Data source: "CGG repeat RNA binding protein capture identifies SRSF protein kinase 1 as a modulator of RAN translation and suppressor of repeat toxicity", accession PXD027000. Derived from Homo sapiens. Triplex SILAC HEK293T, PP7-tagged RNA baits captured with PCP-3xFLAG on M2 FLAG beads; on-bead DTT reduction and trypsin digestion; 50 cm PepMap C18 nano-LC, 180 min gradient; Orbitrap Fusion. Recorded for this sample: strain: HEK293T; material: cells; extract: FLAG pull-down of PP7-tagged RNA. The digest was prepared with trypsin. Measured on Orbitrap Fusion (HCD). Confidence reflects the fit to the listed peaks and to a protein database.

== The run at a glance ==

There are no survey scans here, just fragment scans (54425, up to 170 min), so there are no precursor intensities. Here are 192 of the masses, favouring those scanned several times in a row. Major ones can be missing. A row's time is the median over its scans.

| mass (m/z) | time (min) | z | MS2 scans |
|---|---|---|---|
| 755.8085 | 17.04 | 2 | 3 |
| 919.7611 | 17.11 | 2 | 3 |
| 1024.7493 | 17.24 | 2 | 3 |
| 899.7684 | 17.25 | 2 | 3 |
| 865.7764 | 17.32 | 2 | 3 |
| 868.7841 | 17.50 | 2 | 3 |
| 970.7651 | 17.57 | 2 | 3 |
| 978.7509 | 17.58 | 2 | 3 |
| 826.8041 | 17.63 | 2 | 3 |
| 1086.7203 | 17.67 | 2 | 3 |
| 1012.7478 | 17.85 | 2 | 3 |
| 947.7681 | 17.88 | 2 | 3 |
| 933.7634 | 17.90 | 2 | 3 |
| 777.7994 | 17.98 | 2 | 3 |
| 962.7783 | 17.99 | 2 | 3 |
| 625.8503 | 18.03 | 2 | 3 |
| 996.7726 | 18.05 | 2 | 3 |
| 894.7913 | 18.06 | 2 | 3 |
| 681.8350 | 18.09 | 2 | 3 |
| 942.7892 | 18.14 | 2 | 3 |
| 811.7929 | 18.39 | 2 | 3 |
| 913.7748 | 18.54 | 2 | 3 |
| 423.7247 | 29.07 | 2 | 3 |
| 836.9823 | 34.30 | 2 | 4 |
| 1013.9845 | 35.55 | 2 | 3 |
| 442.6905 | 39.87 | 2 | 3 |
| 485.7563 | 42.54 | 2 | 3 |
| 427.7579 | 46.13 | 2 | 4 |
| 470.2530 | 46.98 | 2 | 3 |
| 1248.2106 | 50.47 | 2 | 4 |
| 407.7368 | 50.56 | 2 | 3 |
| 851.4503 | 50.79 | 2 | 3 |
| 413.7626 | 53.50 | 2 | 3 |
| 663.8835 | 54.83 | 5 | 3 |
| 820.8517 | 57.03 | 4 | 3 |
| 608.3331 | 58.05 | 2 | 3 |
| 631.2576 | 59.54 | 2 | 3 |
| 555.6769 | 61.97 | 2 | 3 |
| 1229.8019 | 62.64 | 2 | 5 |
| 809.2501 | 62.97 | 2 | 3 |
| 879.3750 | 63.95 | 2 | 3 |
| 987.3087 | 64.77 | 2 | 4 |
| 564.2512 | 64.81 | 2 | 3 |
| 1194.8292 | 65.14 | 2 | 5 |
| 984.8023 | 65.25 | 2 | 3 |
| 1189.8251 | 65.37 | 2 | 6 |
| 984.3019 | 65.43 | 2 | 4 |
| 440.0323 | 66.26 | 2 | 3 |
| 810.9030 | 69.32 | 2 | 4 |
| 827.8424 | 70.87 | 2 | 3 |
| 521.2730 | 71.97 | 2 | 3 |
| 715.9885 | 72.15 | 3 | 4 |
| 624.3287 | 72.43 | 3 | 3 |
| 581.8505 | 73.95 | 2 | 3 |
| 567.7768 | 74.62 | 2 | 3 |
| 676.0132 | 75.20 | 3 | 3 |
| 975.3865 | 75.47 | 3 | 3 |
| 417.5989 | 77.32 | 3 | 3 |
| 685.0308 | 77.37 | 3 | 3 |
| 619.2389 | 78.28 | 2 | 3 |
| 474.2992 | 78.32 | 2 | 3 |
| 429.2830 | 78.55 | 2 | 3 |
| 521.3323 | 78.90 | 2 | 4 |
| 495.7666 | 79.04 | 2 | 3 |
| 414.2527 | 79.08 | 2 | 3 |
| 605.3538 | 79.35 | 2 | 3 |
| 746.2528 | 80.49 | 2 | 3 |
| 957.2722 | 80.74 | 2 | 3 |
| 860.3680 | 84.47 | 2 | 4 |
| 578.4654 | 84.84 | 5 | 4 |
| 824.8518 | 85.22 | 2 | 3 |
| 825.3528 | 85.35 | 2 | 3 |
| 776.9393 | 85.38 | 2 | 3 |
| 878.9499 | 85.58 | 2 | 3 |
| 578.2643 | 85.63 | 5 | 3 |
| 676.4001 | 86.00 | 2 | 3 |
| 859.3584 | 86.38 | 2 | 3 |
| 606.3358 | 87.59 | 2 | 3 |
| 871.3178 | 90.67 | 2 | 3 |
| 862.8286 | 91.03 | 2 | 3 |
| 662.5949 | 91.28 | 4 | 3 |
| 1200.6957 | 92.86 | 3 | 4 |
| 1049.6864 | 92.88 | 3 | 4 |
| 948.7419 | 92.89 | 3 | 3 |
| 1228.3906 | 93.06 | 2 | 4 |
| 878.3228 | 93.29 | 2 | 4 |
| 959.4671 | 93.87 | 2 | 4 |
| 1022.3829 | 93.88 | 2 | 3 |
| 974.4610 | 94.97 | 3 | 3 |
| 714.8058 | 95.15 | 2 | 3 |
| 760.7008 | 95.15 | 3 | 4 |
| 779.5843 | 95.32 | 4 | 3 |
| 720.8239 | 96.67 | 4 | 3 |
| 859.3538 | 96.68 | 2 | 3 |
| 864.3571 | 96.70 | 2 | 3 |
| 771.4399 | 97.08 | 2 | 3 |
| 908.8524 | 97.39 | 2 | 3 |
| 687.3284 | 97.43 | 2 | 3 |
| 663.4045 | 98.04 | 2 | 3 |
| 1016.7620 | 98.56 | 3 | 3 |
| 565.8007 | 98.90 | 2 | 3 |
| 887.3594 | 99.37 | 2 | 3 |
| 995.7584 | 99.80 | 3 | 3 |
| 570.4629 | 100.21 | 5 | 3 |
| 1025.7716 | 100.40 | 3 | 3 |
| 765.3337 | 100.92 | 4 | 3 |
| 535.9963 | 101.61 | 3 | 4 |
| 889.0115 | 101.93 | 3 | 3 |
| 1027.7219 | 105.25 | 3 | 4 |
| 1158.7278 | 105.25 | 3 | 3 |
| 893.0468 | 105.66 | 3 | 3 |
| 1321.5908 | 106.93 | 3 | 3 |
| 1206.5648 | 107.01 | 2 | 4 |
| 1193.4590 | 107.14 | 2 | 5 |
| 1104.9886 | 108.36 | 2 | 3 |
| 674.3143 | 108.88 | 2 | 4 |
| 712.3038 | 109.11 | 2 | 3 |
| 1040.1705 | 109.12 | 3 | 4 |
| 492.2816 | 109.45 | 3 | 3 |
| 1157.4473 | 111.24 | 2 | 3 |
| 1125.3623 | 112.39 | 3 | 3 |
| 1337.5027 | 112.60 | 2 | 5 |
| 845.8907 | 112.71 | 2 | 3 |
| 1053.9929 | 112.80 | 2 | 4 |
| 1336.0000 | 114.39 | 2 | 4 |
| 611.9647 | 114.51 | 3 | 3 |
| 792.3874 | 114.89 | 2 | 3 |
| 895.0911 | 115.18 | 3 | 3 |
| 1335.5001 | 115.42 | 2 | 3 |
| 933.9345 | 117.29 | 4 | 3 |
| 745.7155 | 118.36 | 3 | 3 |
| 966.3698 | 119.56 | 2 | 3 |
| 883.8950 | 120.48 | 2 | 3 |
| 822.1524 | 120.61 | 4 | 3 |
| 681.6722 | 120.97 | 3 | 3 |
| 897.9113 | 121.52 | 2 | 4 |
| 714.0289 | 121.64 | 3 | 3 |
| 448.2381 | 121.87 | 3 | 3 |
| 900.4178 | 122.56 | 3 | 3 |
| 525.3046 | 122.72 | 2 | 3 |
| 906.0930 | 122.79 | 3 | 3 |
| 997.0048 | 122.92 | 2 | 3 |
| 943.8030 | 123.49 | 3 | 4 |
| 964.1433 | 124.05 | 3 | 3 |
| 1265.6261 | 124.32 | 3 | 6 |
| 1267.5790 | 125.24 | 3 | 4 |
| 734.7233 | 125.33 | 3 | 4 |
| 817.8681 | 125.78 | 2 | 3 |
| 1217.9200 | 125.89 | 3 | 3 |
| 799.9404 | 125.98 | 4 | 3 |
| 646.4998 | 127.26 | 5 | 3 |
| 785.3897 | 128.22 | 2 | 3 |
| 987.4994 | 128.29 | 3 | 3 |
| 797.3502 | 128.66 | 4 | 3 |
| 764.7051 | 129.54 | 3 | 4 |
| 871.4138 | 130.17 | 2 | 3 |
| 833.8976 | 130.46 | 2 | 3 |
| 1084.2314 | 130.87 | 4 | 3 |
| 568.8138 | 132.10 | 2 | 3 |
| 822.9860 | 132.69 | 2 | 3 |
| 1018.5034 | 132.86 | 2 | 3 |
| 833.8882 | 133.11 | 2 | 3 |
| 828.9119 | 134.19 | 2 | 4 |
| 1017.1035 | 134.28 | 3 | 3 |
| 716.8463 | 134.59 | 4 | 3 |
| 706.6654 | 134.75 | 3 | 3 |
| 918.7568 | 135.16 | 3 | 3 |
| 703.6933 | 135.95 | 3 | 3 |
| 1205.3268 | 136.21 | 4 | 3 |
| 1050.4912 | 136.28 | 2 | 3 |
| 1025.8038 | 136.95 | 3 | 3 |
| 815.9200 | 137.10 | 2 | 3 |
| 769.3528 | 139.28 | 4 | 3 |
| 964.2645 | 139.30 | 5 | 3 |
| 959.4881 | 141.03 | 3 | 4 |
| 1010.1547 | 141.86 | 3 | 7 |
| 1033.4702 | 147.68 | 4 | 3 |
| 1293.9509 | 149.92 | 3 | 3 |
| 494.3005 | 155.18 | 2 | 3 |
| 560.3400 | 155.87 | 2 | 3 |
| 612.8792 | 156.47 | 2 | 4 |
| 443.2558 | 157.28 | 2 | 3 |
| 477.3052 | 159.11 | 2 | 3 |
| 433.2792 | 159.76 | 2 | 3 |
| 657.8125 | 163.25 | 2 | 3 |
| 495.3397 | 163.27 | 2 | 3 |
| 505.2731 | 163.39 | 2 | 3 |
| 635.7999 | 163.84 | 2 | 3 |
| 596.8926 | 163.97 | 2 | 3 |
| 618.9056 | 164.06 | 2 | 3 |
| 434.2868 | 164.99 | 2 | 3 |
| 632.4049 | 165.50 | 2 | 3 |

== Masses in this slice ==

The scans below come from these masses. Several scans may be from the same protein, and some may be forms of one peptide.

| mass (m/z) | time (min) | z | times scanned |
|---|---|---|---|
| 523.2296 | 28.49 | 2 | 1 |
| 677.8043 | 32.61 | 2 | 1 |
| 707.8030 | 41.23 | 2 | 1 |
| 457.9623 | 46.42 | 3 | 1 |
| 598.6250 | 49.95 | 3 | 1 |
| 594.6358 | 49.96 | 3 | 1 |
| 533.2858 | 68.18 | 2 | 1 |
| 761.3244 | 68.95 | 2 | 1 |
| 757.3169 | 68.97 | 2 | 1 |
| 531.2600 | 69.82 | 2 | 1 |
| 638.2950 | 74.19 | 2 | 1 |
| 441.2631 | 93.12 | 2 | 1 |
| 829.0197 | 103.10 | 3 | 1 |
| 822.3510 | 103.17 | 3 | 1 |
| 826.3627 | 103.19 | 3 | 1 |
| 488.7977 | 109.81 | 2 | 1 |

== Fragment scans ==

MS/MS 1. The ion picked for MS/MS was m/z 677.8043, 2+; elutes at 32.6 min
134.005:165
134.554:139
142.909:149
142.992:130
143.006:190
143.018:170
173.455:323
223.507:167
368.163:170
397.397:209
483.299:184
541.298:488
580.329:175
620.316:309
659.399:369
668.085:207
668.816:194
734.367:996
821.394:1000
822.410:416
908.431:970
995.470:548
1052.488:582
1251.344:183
Sequence: AGSSGSSSGGGGGGPGGR(+6) 0.90
Protein: Protein PRRC2A (PRRC2A, P48634)
Assignments: y8 = 620.316, y10 = 734.367, y11 = 821.394, y12 = 908.431, y13 = 995.470, y14 = 1052.488

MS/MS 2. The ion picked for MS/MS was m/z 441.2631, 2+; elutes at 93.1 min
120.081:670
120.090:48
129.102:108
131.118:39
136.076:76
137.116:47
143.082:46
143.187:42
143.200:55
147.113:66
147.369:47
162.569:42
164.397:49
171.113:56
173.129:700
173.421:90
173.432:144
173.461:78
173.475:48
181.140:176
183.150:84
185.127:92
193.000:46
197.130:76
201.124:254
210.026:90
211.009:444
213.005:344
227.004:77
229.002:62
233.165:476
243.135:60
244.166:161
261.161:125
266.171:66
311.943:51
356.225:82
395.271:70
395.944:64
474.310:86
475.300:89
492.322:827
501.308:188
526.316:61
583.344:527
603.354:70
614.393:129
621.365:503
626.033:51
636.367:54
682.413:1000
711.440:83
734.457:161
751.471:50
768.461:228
Sequence: FLEPTLR(+6) 0.99
Protein: Aspartate--tRNA ligase, cytoplasmic (DARS1, P14868)
Assignments: immonium F = 120.081, y1 = 181.140, a2 = 233.165, b2 = 261.161, y3 = 395.271, y4-H2O = 474.310, y4-NH3 = 475.300, y4 = 492.322, y5-H2O = 603.354, y5 = 621.365, y6 = 734.457

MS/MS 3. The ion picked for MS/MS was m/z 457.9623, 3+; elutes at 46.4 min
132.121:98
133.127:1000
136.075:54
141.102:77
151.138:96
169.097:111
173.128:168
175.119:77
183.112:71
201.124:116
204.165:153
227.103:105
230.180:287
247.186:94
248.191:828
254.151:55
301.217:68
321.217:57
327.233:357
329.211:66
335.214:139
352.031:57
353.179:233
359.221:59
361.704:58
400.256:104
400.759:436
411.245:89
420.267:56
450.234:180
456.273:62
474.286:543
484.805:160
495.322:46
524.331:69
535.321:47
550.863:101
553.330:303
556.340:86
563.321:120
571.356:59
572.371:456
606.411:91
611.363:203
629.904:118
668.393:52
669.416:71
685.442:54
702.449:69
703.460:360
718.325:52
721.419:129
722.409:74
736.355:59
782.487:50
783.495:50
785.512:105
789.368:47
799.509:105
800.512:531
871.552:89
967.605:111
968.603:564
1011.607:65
Sequence: IQTPPPK(+4)K(+4)EPPK(+4) 0.85 / IQTPPK(+4)PK(+4)EPPK(+4) 0.15
The peaks leave doubt about the order of one residue pair.
Protein: Protein PRRC2A (PRRC2A, P48634)
Assignments for the leading candidate: y1-H2O = 133.127, y1 = 151.138, y3++ = 173.128, y2-H2O = 230.180, y2 = 248.191, y3-H2O = 327.233, y11+++ = 420.267, y4-H2O = 456.273, y4 = 474.286, y5 = 606.411, y11++ = 629.904

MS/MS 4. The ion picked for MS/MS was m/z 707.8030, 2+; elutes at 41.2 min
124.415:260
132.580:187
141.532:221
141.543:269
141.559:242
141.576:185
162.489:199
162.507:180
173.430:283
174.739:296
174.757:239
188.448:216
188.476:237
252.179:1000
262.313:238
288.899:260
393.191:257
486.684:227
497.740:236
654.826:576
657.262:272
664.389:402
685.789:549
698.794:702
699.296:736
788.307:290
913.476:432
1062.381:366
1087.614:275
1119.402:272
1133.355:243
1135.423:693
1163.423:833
Sequence: R(+10)SEC(cam)NMC(cam)NTPK(+8) 0.60
Protein: Zinc finger Ran-binding domain-containing protein 2 (ZRANB2, O95218), if the peptide is right
Assignments: y2 = 252.179, b5 = 657.262, p-H2O++ = 698.794, p-NH3++ = 699.296, b6 = 788.307, b8 = 1062.381, a9 = 1135.423, b9 = 1163.423

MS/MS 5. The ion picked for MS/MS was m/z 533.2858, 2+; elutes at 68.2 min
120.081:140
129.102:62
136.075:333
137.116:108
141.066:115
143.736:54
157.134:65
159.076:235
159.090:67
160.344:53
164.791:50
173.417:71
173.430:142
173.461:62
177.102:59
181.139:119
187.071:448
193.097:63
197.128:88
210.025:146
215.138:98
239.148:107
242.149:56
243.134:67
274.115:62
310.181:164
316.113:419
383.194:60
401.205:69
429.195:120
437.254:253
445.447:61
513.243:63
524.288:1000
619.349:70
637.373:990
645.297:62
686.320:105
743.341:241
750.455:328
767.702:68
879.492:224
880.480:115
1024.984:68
Sequence: GEEILSGAQR(+6) 0.99
Protein: Aspartate--tRNA ligase, cytoplasmic (DARS1, P14868)
Assignments: a2 = 159.076, y1 = 181.139, b2 = 187.071, int(EI-CO) = 215.138, int(EI) = 243.134, y6-H2O++ = 310.181, b3 = 316.113, a4 = 401.205, b4 = 429.195, y4 = 437.254, y5 = 524.288, y6 = 637.373, y7 = 750.455, y8 = 879.492

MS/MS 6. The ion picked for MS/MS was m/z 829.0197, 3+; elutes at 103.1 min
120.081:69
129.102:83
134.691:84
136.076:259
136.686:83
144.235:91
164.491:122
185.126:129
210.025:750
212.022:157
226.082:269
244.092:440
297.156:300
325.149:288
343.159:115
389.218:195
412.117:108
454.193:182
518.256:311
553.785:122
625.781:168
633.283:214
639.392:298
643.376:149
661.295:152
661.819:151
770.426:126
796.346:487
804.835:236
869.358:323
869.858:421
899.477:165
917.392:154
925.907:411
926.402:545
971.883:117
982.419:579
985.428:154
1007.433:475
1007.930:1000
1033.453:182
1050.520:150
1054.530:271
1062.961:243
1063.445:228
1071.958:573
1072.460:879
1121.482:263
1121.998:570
Sequence: ENVEYIER(+10)EESDGEYDEFGR(+10) 0.99
Protein: Zinc finger Ran-binding domain-containing protein 2 (ZRANB2, O95218)
Assignments: immonium F = 120.081, immonium Y = 136.076, y1 = 185.126, b2-H2O = 226.082, b2 = 244.092, b3-H2O = 325.149, b3 = 343.159, y3 = 389.218, b4-H2O = 454.193, y4 = 518.256, y5 = 633.283, y6 = 796.346, y13++ = 804.835, y14++ = 869.358, y14++ isotope = 869.858, y15-NH3++ = 917.392, y15++ = 925.907, y15++ isotope = 926.402, y8 = 982.419, y16++ = 1007.433, y16++ isotope = 1007.930, y17-H2O++ = 1062.961, y17-NH3++ = 1063.445, y17++ = 1071.958, y17++ isotope = 1072.460, y18++ = 1121.482

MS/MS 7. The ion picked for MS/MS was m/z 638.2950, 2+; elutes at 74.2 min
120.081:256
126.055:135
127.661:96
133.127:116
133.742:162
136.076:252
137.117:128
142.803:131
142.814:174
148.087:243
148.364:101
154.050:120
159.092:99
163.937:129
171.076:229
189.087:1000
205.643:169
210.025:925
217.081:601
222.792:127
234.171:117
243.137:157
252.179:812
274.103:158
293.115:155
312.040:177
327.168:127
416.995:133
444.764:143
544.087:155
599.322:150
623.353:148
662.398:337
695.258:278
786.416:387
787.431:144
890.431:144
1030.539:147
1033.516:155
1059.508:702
Sequence: SEGSEYEEIPK(+8) 0.75 / SEGSEYEELPK(+8) 0.25
The I/L forms fit the peaks equally well.
Protein: Protein PRRC2A (PRRC2A, P48634) (or a close relative)
Assignments for the leading candidate: immonium Y = 136.076, y1-H2O = 137.117, a2 = 189.087, b2 = 217.081, y2-H2O = 234.171, y2 = 252.179, b3 = 274.103, int(EY) = 293.115, y5 = 623.353, y6 = 786.416, y9 = 1059.508

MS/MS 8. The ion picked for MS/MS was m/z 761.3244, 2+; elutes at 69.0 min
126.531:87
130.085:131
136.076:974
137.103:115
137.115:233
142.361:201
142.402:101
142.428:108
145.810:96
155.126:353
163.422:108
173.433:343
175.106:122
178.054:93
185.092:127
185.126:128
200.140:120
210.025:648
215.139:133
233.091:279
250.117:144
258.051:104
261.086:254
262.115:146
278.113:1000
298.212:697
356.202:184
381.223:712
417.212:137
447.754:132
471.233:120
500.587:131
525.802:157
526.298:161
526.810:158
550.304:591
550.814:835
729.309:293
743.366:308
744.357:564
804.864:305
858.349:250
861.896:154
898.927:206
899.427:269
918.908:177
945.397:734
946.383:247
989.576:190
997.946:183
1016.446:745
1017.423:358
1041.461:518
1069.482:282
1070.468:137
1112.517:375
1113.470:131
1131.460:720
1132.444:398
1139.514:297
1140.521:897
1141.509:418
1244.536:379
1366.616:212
Sequence: YNLDASEEEDSNK(+8) 0.99
Protein: Zinc finger Ran-binding domain-containing protein 2 (ZRANB2, O95218)
Assignments: immonium Y = 136.076, y1-H2O = 137.115, y1 = 155.126, a2 = 250.117, b2-NH3 = 261.086, b2 = 278.113, y3 = 356.202, y4 = 471.233, y6 = 729.309, y7 = 858.349, y8 = 945.397, y9 = 1016.446, y10 = 1131.460, y11 = 1244.536

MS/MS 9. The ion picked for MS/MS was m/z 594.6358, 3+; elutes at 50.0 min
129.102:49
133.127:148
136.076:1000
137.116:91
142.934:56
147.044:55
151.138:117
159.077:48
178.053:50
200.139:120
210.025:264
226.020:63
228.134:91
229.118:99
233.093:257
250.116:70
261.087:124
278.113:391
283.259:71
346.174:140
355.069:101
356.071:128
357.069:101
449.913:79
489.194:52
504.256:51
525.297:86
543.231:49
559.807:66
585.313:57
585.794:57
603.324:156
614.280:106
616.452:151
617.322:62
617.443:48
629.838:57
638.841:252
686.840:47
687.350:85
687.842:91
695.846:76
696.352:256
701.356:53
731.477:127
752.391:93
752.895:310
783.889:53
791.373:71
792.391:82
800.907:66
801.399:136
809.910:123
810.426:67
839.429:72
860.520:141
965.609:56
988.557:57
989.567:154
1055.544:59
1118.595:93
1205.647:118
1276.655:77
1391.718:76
Compared with scan 8, the neutral mass is about 260.25 Da heavier. The peaks in common include scan 8's b2. Shifted by that mass: that scan's y3 to 616.452 (y5 here), y4 to 731.477 (y6 here), y6 to 989.567 (y8 here), y7 to 1118.595 (y9 here), y8 to 1205.647 (y10 here).
Sequence: YNLDASEEEDSNK(+4)K(+4)K(+4) 0.99
Protein: Zinc finger Ran-binding domain-containing protein 2 (ZRANB2, O95218)
Assignments: y1-H2O = 133.127, immonium Y = 136.076, y1 = 151.138, int(AS) = 159.077, int(NL-CO) = 200.139, int(NL) = 228.134, int(LD) = 229.118, a2 = 250.116, b2-NH3 = 261.087, b2 = 278.113, y2 = 283.259, b4-NH3 = 489.194, y9++ = 559.807, y10++ = 603.324, y5 = 616.452, y11-H2O++ = 629.838, y11++ = 638.841, y12-H2O++ = 687.350, y12-NH3++ = 687.842, y12++ = 696.352, y6 = 731.477, y13++ = 752.895, y14-H2O++ = 800.907, y14-NH3++ = 801.399, y14++ = 809.910, y7 = 860.520, y8 = 989.567, y9 = 1118.595, y10 = 1205.647, y12 = 1391.718

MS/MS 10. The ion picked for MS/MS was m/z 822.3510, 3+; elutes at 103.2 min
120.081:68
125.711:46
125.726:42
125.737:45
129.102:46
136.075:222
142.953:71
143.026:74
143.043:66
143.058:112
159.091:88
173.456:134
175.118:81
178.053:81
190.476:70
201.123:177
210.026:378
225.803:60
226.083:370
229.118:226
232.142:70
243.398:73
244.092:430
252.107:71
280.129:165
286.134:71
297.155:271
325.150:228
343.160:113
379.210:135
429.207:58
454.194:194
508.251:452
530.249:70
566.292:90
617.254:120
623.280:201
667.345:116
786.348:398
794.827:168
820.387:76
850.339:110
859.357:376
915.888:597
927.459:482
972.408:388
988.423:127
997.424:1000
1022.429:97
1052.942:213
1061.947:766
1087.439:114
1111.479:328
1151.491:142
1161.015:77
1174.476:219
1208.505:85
Compared with scan 6, this peptide measures about 20.01 Da lighter. The peaks in common include that scan's b2 and b3. Moved by the same mass, divided by the ion's charge: that scan's y13++ to 794.827, y14++ to 859.357, y15++ to 915.888, y16++ to 997.424, y17++ to 1061.947.
Sequence: ENVEYIEREESDGEYDEFGR 0.99
Protein: Zinc finger Ran-binding domain-containing protein 2 (ZRANB2, O95218)
Assignments: immonium F = 120.081, immonium Y = 136.075, y1 = 175.118, int(VE-CO) = 201.123, b2-H2O = 226.083, int(VE) = 229.118, y2 = 232.142, b2 = 244.092, b3-H2O = 325.150, b3 = 343.160, y3 = 379.210, b4-H2O = 454.194, y4 = 508.251, b5-H2O = 617.254, y5 = 623.280, y6 = 786.348, y13++ = 794.827, y14-H2O++ = 850.339, y14++ = 859.357, y15++ = 915.888, y8 = 972.408, y16-H2O++ = 988.423, y16++ = 997.424, y17-H2O++ = 1052.942, y17++ = 1061.947, y9 = 1087.439, y18++ = 1111.479, y10 = 1174.476

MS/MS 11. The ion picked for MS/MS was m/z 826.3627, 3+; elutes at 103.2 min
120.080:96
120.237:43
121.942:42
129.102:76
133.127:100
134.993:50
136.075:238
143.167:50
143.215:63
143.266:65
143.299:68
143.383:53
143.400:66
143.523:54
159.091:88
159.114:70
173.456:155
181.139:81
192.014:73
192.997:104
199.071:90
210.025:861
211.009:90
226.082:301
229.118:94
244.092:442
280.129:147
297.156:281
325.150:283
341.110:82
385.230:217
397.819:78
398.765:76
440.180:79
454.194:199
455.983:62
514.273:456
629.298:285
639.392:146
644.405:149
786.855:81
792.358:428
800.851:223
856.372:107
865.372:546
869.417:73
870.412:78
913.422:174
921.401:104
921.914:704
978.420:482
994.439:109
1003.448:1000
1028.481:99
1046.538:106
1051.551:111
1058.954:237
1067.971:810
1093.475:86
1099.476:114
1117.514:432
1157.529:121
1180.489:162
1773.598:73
Compared with scan 10, the neutral mass is about 12.04 Da heavier. Shared peaks include that scan's b2. Moved by the same mass, divided by the ion's charge: that scan's y13++ to 800.851, y14++ to 865.372, y15++ to 921.914, y16++ to 1003.448, y17++ to 1067.971.
Sequence: ENVEYIER(+6)EESDGEYDEFGR(+6) 0.99
Protein: Zinc finger Ran-binding domain-containing protein 2 (ZRANB2, O95218)
Assignments: immonium F = 120.080, immonium Y = 136.075, y1 = 181.139, b2-H2O = 226.082, int(VE) = 229.118, b2 = 244.092, b3-H2O = 325.150, y3 = 385.230, b4-H2O = 454.194, y4 = 514.273, y5 = 629.298, y6 = 792.358, y13++ = 800.851, y14-H2O++ = 856.372, y14++ = 865.372, y7 = 921.401, y15++ = 921.914, y8 = 978.420, y16-H2O++ = 994.439, y16++ = 1003.448, y17-H2O++ = 1058.954, y17++ = 1067.971, y18++ = 1117.514, y10 = 1180.489

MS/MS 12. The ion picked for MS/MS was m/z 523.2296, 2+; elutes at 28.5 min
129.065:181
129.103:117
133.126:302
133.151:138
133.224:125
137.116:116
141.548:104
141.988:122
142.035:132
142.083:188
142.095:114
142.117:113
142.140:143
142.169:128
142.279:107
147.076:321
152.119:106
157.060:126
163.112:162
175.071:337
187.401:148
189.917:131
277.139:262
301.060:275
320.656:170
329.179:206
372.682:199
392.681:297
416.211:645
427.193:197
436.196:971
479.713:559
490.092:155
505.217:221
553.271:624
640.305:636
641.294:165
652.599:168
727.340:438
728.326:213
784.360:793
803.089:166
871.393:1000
Sequence: SSSGSSHSGSR(+10) 0.99
Protein: Zinc finger Ran-binding domain-containing protein 2 (ZRANB2, O95218)
Assignments: a2 = 147.076, b2-H2O = 157.060, b2 = 175.071, y5++ = 277.139, y6++ = 320.656, y3 = 329.179, y8++ = 392.681, y4 = 416.211, y9-H2O++ = 427.193, y9++ = 436.196, y10++ = 479.713, y5 = 553.271, y6 = 640.305, y7 = 727.340, y8 = 784.360, y9 = 871.393

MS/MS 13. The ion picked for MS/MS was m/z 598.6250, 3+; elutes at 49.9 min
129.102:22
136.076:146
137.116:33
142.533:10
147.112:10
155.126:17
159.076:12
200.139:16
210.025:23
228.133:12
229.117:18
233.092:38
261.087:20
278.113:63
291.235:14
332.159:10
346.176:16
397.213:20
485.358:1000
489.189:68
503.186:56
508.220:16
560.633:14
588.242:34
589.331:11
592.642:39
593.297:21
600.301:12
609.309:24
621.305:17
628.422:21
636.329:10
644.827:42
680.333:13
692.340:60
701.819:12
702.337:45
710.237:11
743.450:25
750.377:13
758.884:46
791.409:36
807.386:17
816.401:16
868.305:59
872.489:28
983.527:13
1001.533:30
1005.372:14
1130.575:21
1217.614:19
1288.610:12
Relative to scan 8, the neutral mass is about 272.22 Da heavier. Recurring here: scan 8's b2 and y1. Moved by the same mass: scan 8's y3 to 628.422 (y5 here), y4 to 743.450 (y6 here), y6 to 1001.533 (y8 here), y7 to 1130.575 (y9 here), y8 to 1217.614 (y10 here).
Sequence: YNLDASEEEDSNK(+8)K(+8)K(+8) 0.99
Protein: Zinc finger Ran-binding domain-containing protein 2 (ZRANB2, O95218)
Assignments: immonium Y = 136.076, y1-H2O = 137.116, y1 = 155.126, b2-NH3 = 261.087, b2 = 278.113, y2 = 291.235, b4-NH3 = 489.189, y10-H2O++ = 600.301, y10++ = 609.309, y5 = 628.422, y11++ = 644.827, y12++ = 702.337, y6 = 743.450, y13-NH3++ = 750.377, y13++ = 758.884, y14-NH3++ = 807.386, y7 = 872.489, y8-H2O = 983.527, y8 = 1001.533, y9 = 1130.575, y10 = 1217.614

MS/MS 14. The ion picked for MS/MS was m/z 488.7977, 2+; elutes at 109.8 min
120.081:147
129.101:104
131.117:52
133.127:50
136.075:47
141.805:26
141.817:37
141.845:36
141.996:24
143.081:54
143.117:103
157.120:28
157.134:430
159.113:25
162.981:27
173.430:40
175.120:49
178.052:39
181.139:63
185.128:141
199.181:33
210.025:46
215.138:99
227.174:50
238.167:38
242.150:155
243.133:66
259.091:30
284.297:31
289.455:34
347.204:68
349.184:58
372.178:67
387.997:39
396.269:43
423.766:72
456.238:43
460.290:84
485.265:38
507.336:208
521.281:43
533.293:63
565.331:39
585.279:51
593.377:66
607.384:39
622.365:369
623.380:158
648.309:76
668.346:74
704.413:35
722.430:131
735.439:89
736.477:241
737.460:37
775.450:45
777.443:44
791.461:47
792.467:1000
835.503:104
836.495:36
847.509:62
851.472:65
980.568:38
Sequence: ALGIDNVLR(+6) 0.99
Protein: Probable ATP-dependent RNA helicase DHX35 (DHX35, Q9H5Z1)
Assignments: a2 = 157.134, y1 = 181.139, b2 = 185.128, b3 = 242.150, y4 = 507.336, y5 = 622.365, y6 = 735.439, y7 = 792.467

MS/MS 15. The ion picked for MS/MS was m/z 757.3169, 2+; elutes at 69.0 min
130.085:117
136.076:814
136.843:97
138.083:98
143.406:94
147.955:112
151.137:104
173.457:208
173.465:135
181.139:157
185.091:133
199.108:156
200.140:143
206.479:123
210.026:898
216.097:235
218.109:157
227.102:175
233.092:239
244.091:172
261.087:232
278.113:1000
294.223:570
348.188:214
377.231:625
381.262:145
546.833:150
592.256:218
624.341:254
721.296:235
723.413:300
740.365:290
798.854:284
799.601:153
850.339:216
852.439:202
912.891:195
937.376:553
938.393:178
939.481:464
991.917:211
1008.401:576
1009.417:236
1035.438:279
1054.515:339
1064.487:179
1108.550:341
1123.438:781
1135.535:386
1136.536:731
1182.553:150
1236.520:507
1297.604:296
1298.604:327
Relative to scan 8, this peptide measures about 8.01 Da lighter. Shared peaks include that scan's b2. Moved by the same mass: scan 8's y3 to 348.188, y6 to 721.296, y7 to 850.339, y8 to 937.376, y10 to 1123.438.
Sequence: YNLDASEEEDSNK 0.99
Protein: Zinc finger Ran-binding domain-containing protein 2 (ZRANB2, O95218)
Assignments: y1-NH3 = 130.085, immonium Y = 136.076, b2-NH3 = 261.087, b2 = 278.113, y3 = 348.188, y5 = 592.256, y6 = 721.296, y7 = 850.339, y8 = 937.376, y9 = 1008.401, y10 = 1123.438, y11 = 1236.520

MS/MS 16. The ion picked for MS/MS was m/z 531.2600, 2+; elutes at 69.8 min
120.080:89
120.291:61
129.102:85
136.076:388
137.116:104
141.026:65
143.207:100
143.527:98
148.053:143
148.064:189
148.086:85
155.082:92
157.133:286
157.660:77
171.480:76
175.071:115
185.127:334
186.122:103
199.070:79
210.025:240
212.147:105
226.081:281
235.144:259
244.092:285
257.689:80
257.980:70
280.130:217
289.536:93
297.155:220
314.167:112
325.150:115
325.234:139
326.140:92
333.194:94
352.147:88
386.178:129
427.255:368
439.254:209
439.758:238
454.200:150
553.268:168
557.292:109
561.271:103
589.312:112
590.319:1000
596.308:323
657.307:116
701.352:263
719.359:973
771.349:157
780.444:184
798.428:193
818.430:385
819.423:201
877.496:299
Sequence: ENVEYIER(+10) 0.99
Protein: Zinc finger Ran-binding domain-containing protein 2 (ZRANB2, O95218)
Assignments: immonium Y = 136.076, y1 = 185.127, b2-H2O = 226.081, b2 = 244.092, y2 = 314.167, b3-H2O = 325.150, b3-NH3 = 326.140, y3 = 427.255, b4-H2O = 454.200, y4 = 590.319, y5-H2O = 701.352, y5 = 719.359, y6 = 818.430

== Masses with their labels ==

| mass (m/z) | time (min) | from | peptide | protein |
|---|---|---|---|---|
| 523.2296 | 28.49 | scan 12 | SSSGSSHSGSR(+10) | ZRANB2 |
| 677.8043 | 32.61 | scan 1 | AGSSGSSSGGGGGGPGGR(+6) | PRRC2A |
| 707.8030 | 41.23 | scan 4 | R(+10)SEC(cam)NMC(cam)NTPK(+8) (uncertain) | ZRANB2, if the peptide is right |
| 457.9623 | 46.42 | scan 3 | IQTPPPK(+4)K(+4)EPPK(+4) | PRRC2A |
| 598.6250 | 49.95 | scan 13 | YNLDASEEEDSNK(+8)K(+8)K(+8) | ZRANB2 |
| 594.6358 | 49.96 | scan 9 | YNLDASEEEDSNK(+4)K(+4)K(+4) | ZRANB2 |
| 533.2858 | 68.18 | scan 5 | GEEILSGAQR(+6) | DARS1 |
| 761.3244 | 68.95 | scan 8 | YNLDASEEEDSNK(+8) | ZRANB2 |
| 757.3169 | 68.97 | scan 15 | YNLDASEEEDSNK | ZRANB2 |
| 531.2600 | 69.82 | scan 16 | ENVEYIER(+10) | ZRANB2 |
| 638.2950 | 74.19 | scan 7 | SEGSEYEEIPK(+8) (I or L uncertain) | PRRC2A (or a close relative) |
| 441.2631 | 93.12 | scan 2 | FLEPTLR(+6) | DARS1 |
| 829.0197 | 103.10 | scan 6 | ENVEYIER(+10)EESDGEYDEFGR(+10) | ZRANB2 |
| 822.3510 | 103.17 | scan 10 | ENVEYIEREESDGEYDEFGR | ZRANB2 |
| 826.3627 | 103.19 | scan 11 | ENVEYIER(+6)EESDGEYDEFGR(+6) | ZRANB2 |
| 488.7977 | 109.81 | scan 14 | ALGIDNVLR(+6) | DHX35 |

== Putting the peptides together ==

- Scans 1, 3 and 7: 3 peptides of Protein PRRC2A (PRRC2A, P48634). These scans cover residues 876-887, 1089-1099 and 1405-1422 of its 2157 residues. 1 of the peptides could also come from a close relative.
- Scans 2 and 5: 2 peptides of Aspartate--tRNA ligase, cytoplasmic (DARS1, P14868). These scans cover residues 339-345 and 422-431 of its 501 residues.
- Scans 6, 8, 9, 10, 11, 12, 13, 15 and 16: 5 peptides of Zinc finger Ran-binding domain-containing protein 2 (ZRANB2, O95218). These scans cover residues 110-129, 183-197 and 314-324 of its 330 residues. Scan 4 may belong here too.